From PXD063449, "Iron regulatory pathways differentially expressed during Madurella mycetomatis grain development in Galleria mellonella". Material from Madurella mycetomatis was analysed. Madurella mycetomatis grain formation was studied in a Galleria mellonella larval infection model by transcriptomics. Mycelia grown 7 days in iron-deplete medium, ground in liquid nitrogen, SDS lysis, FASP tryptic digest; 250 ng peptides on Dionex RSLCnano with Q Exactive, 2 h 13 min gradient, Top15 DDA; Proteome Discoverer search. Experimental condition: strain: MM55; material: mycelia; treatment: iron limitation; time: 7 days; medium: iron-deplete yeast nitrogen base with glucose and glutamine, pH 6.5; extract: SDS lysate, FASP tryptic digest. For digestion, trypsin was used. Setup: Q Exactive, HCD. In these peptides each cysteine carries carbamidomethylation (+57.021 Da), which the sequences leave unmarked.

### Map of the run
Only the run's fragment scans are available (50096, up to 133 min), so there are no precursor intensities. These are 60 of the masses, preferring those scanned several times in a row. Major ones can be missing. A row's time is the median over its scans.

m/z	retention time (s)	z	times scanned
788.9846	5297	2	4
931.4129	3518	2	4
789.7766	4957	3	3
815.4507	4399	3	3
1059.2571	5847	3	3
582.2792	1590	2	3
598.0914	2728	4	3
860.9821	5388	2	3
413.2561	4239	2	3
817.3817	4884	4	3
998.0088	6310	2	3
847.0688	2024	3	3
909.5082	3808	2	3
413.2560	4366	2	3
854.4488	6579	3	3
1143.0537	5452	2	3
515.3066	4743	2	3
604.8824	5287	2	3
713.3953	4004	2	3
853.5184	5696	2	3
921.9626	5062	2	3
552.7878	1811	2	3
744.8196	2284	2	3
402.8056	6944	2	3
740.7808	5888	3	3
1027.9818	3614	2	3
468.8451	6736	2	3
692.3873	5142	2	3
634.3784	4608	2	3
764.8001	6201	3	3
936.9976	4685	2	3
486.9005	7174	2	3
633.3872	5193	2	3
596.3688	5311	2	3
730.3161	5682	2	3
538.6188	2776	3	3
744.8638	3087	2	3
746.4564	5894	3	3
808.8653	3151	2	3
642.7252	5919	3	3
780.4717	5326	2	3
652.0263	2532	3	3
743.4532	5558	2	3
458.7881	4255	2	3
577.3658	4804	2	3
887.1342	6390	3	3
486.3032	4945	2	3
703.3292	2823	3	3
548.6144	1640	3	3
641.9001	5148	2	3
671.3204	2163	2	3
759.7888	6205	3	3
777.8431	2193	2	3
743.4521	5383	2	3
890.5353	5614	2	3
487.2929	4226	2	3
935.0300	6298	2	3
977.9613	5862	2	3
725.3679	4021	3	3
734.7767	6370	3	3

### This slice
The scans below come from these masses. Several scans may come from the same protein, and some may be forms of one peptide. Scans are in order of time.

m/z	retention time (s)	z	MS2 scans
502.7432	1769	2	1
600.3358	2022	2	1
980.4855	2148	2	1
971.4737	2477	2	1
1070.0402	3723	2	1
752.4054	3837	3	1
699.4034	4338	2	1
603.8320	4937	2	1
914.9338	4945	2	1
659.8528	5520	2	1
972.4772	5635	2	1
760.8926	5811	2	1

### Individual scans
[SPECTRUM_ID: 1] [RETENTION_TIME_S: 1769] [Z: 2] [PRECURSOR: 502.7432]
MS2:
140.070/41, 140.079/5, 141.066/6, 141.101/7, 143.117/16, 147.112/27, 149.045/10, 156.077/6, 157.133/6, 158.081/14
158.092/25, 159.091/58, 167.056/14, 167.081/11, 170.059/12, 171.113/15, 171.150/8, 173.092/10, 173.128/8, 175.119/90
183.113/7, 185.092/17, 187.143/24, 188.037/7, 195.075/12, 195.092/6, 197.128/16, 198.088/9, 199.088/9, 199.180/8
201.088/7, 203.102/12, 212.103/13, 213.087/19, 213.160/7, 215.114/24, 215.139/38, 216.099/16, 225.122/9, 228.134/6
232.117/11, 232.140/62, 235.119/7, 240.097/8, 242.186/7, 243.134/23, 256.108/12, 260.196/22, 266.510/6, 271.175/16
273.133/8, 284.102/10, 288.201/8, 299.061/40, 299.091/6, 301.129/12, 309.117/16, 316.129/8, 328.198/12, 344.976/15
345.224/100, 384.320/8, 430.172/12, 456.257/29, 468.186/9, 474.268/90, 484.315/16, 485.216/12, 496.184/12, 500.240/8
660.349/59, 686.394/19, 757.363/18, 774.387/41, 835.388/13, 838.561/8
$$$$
Fragment assignments: 175.119 (y1), 232.140 (y2), 345.224 (y3), 474.268 (y4), 660.349 (y5), 774.387 (y6), 158.092 (y1-NH3), 215.114 (y2-NH3), 328.198 (y3-NH3), 456.257 (y4-H2O), 757.363 (y6-NH3), 213.087 (b2-H2O), 203.102 (a2), 143.117 (internal IG-CO), 171.113 (internal IG), 198.088 (internal TN-H2O), 215.139 (internal EI-CO), 216.099 (internal TN), 225.122 (internal EI-H2O), 243.134 (internal EI), 273.133 (internal NW-CO), 301.129 (internal NW), 316.129 (internal WE), 430.172 (internal NWE), 159.091 (imm. W)
Shortlist:
#1 ETNWEIGR (very strong)
Protein: Large ribosomal subunit protein bL27m (MMYC01_206563, A0A175VW50)

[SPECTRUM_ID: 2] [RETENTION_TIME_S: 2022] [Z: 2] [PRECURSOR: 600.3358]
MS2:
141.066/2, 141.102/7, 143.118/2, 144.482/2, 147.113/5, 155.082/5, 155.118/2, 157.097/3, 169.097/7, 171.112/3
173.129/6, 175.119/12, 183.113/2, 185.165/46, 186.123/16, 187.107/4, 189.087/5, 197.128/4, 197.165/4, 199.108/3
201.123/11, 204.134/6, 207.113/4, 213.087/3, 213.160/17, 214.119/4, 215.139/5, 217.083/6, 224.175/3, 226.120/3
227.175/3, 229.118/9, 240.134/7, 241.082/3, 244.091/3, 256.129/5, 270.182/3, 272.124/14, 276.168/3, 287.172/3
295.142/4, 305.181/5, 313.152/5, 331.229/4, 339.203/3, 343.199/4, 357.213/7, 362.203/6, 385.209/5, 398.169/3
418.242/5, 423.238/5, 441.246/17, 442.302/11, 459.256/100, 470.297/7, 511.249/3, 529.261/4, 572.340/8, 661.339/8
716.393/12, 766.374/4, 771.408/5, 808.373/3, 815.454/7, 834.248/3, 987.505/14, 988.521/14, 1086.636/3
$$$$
Fragment assignments: 147.113 (y1), 204.134 (y2), 305.181 (y3), 362.203 (y4), 459.256 (y5), 572.340 (y6), 716.393 (y8), 987.505 (y11), 213.160 (b2), 270.182 (b3), 385.209 (b4), 186.123 (y2-H2O), 187.107 (y2-NH3), 287.172 (y3-H2O), 441.246 (y5-H2O), 185.165 (a2), 357.213 (a4), 155.082 (internal PG), 157.097 (internal VG), 173.129 (internal SL-CO), 183.113 (internal SL-H2O), 201.123 (internal SL), 256.129 (internal PGT), 272.124 (internal VGD), 313.152 (internal PGTG)
Shortlist:
#1 IVGDVGSLPGTGK (very strong)
Protein: Large ribosomal subunit protein bL27m (MMYC01_206563, A0A175VW50)

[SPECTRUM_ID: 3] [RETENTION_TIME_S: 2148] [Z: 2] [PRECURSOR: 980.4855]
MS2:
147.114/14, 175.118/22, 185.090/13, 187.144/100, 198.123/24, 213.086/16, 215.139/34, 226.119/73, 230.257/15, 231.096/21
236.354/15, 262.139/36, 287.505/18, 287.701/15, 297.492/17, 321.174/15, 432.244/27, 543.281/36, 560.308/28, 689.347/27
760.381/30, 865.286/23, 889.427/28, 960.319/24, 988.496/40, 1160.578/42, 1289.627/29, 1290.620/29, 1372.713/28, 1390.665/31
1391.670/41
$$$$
Fragment assignments: 147.114 (y1), 262.139 (y2), 432.244 (y4), 560.308 (y5), 689.347 (y6), 760.381 (y7), 889.427 (y8), 988.496 (y9), 1160.578 (y11), 1289.627 (y12), 1390.665 (y13), 215.139 (b2), 543.281 (y5-NH3), 187.144 (a2), 198.123 (internal PQ-CO), 213.086 (internal TE-H2O), 226.119 (internal PQ), 231.096 (internal TE), 1290.620 (y12 iso1), 1391.670 (y13 iso1)
Shortlist:
#1 TIEPQTETAVEAEQGIDK picked at isotope +1 (very strong)
Protein: Large ribosomal subunit protein bL27m (MMYC01_206563, A0A175VW50)

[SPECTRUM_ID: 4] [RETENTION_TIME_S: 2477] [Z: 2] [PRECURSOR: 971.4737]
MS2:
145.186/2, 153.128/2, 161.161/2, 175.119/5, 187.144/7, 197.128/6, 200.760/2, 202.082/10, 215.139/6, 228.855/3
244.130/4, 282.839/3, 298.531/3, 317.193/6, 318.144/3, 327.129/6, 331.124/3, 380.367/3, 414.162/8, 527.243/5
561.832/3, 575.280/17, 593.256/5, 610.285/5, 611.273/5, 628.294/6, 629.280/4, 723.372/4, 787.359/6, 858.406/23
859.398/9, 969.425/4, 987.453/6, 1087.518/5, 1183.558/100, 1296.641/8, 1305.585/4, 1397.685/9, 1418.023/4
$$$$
Fragment assignments: 175.119 (y1), 317.193 (y3), 575.280 (y5), 787.359 (y7), 1183.558 (y11), 1296.641 (y12), 1397.685 (y13), 215.139 (b2), 969.425 (y9-H2O), 197.128 (b2-H2O), 527.243 (b5-H2O), 628.294 (b6-H2O), 629.280 (b6-NH3), 187.144 (a2), 202.082 (internal SN), 331.124 (internal SNE)
Shortlist:
#1 TLSNETIPVEAPDEEAAR (very strong)
Protein: Cell polarity protein alp11 (MMYC01_210403, A0A175VQK1)

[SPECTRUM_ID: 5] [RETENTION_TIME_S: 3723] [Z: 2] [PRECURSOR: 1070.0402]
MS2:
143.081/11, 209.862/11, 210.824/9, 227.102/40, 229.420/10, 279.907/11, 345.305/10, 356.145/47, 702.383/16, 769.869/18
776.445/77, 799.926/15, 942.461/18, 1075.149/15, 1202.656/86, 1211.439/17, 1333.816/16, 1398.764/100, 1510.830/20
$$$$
Fragment assignments: 776.445 (y7), 1202.656 (y11), 1398.764 (y13), 143.081 (b2), 702.383 (y6-NH3), 227.102 (internal PE), 356.145 (internal PEE)
Shortlist:
#1 AAENPEEPVPLTDGNAVIFR (weak)
Protein: Large ribosomal subunit protein bL27m (MMYC01_206563, A0A175VW50), if the peptide is right

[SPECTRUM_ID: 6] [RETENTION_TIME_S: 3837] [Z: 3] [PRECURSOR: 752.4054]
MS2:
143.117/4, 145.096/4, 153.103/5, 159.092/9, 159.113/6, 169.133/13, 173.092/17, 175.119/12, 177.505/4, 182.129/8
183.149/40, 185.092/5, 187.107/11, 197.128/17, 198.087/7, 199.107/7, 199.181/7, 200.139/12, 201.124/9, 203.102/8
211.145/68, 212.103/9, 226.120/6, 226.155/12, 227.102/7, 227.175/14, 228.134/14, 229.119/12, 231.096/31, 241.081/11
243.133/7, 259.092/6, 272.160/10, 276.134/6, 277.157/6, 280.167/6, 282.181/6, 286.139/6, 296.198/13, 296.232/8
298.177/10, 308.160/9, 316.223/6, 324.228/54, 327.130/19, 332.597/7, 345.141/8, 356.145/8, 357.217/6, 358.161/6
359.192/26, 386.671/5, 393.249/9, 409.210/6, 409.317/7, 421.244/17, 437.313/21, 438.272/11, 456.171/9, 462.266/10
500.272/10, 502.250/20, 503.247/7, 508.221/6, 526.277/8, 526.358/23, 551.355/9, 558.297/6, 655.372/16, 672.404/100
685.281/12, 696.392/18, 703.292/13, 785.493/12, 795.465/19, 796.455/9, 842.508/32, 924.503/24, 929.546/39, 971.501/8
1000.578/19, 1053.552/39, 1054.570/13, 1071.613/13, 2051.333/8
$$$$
Fragment assignments: 175.119 (y1), 462.266 (y4), 672.404 (y6), 785.493 (y7), 393.249 (y7²⁺), 842.508 (y8), 929.546 (y9), 1000.578 (y10), 1071.613 (y11), 500.272 (b4), 696.392 (b6), 795.465 (b7), 924.503 (b8), 1053.552 (b9), 655.372 (y6-NH3), 280.167 (internal PLS-H2O), 296.198 (internal PVV), 298.177 (internal PLS), 324.228 (internal IPL), 356.145 (internal EEP), 358.161 (internal VEE)
Shortlist:
#1 KIEEPVVEEMAASGIPLSVTR (very strong)
Protein: Large ribosomal subunit protein bL27m (MMYC01_206563, A0A175VW50)

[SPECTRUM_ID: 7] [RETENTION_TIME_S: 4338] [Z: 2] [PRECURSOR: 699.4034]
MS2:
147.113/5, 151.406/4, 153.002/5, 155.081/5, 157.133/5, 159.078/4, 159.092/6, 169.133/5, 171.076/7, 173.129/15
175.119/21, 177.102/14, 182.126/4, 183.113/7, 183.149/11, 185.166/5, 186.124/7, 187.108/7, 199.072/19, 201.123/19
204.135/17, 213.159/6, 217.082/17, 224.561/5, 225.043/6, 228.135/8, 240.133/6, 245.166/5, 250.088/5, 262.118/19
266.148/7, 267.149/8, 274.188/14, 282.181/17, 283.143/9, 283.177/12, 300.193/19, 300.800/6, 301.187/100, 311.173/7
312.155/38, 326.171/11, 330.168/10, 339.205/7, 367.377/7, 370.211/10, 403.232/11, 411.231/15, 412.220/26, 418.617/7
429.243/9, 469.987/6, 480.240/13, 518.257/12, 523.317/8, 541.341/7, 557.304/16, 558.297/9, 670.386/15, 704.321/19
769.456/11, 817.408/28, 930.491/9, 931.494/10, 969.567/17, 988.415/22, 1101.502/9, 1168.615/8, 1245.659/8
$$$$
Fragment assignments: 147.113 (y1), 204.135 (y2), 301.187 (y3), 557.304 (y6), 670.386 (y7), 769.456 (y8), 217.082 (b2), 330.168 (b3), 969.567 (b10), 186.124 (y2-H2O), 187.108 (y2-NH3), 283.177 (y3-H2O), 412.220 (y4-NH3), 199.072 (b2-H2O), 312.155 (b3-H2O), 282.181 (internal SIV-H2O), 283.143 (internal QPG), 300.193 (internal SIV), 370.211 (internal LGAQ)
Shortlist:
#1 ESIVSLVLGAQPGK (very strong)
Protein: Pre-rRNA-processing protein PNO1 (MMYC01_202212, A0A175WDM8)

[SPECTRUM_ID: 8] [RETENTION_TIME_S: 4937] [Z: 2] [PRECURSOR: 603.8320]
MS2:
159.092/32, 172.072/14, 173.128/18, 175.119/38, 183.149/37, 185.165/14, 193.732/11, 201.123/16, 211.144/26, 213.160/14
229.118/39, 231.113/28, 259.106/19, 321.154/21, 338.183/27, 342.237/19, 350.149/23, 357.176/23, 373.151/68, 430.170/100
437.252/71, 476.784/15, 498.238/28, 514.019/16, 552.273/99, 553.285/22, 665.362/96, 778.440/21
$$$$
Fragment assignments: no assignments
Shortlist: unassigned

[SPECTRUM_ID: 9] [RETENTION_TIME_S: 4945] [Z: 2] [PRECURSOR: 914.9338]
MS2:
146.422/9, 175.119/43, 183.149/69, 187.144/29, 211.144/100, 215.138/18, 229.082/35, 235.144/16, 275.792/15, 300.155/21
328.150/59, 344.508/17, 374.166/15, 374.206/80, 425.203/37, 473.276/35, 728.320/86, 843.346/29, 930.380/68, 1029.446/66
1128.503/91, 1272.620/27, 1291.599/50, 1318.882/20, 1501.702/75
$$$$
Fragment assignments: 175.119 (y1), 728.320 (y6), 843.346 (y7), 930.380 (y8), 1029.446 (y9), 1128.503 (y10), 1501.702 (y13), 229.082 (b2), 328.150 (b3), 425.203 (b4), 374.166 (y3-NH3), 300.155 (a3), 183.149 (internal PL-CO), 211.144 (internal PL), 374.206 (internal PLY), 473.276 (internal VPLY)
Shortlist:
#1 (ac)-ADVPLYVVSDYSSSER (very strong)
Protein: Cell polarity protein alp11 (MMYC01_210403, A0A175VQK1)

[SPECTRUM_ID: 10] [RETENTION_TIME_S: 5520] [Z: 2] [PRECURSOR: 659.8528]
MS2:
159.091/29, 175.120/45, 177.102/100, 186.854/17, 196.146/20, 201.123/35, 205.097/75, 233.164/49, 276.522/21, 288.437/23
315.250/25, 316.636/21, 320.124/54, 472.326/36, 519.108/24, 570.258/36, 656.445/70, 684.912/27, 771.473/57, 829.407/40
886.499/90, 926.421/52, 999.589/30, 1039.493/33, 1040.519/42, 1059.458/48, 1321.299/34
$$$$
Fragment assignments: 175.120 (y1), 472.326 (y4), 656.445 (y6), 771.473 (y7), 886.499 (y8), 999.589 (y9), 205.097 (b2), 320.124 (b3), 177.102 (a2)
Shortlist:
#1 GFDIDDAIALLR (very strong)
Protein: Pre-rRNA-processing protein PNO1 (MMYC01_202212, A0A175WDM8)

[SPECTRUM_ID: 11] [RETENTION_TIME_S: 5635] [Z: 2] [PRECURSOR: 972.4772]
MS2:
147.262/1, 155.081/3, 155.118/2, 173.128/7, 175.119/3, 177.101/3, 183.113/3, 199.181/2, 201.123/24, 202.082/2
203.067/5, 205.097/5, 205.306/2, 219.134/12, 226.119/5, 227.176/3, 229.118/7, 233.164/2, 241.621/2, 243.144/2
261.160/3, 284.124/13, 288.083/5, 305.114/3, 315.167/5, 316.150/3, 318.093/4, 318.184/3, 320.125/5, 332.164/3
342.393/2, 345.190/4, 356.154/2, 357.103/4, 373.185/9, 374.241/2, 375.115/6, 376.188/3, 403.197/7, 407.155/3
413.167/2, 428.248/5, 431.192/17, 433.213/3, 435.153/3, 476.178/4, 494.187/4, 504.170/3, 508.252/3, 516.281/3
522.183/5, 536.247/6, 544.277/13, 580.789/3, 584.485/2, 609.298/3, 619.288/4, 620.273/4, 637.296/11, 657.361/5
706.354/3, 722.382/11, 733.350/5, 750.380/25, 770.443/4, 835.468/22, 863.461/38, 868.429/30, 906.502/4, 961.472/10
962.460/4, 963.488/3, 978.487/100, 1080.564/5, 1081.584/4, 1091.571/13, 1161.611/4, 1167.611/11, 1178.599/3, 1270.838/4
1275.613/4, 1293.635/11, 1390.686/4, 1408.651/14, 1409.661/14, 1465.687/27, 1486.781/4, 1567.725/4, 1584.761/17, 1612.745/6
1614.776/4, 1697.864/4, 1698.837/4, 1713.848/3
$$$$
Fragment assignments: no assignments
Shortlist: unknown

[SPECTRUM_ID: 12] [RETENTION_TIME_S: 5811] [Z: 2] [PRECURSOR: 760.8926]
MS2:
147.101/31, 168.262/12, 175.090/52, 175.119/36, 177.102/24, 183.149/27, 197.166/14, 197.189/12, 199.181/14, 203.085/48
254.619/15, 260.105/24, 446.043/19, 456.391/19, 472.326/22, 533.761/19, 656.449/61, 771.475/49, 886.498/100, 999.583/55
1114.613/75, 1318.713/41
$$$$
Relative to scan 10, this peptide measures about 202.08 Da heavier. The peaks in common include scan 10's y1, y4, y6, y7, y8 and y9.
Fragment assignments: 175.119 (y1), 472.326 (y4), 656.449 (y6), 771.475 (y7), 886.498 (y8), 999.583 (y9), 1114.613 (y10), 1318.713 (y12), 203.085 (b2), 260.105 (b3), 175.090 (a2)
Shortlist:
#1 AMGFDIDDAIALLR (very strong)
Protein: Pre-rRNA-processing protein PNO1 (MMYC01_202212, A0A175WDM8)

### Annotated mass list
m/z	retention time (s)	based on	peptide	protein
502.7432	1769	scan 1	ETNWEIGR	Large ribosomal subunit protein bL27m (A0A175VW50)
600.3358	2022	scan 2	IVGDVGSLPGTGK	Large ribosomal subunit protein bL27m (A0A175VW50)
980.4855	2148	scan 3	TIEPQTETAVEAEQGIDK picked at isotope +1	Large ribosomal subunit protein bL27m (A0A175VW50)
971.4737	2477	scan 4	TLSNETIPVEAPDEEAAR	Cell polarity protein alp11 (A0A175VQK1)
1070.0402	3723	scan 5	AAENPEEPVPLTDGNAVIFR (uncertain)	Large ribosomal subunit protein bL27m (A0A175VW50), if the peptide is right
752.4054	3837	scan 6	KIEEPVVEEMAASGIPLSVTR	Large ribosomal subunit protein bL27m (A0A175VW50)
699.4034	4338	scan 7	ESIVSLVLGAQPGK	Pre-rRNA-processing protein PNO1 (A0A175WDM8)
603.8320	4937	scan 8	unlabelled	-
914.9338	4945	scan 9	(ac)-ADVPLYVVSDYSSSER	Cell polarity protein alp11 (A0A175VQK1)
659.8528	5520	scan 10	GFDIDDAIALLR	Pre-rRNA-processing protein PNO1 (A0A175WDM8)
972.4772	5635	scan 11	unlabelled	-
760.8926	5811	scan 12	AMGFDIDDAIALLR	Pre-rRNA-processing protein PNO1 (A0A175WDM8)

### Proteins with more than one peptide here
- Scans 1, 2, 3 and 6: 4 peptides of Large ribosomal subunit protein bL27m (MMYC01_206563, A0A175VW50). These scans cover residues 167-187, 191-208 and 274-294 of its 375 residues. Scan 5 may belong here too.
- Scans 4 and 9: 2 peptides of Cell polarity protein alp11 (MMYC01_210403, A0A175VQK1). These scans cover residues 2-17 and 49-66 of its 243 residues.
- Scans 7, 10 and 12: 3 peptides of Pre-rRNA-processing protein PNO1 (MMYC01_202212, A0A175WDM8). These scans cover residues 169-182 and 252-265 of its 281 residues.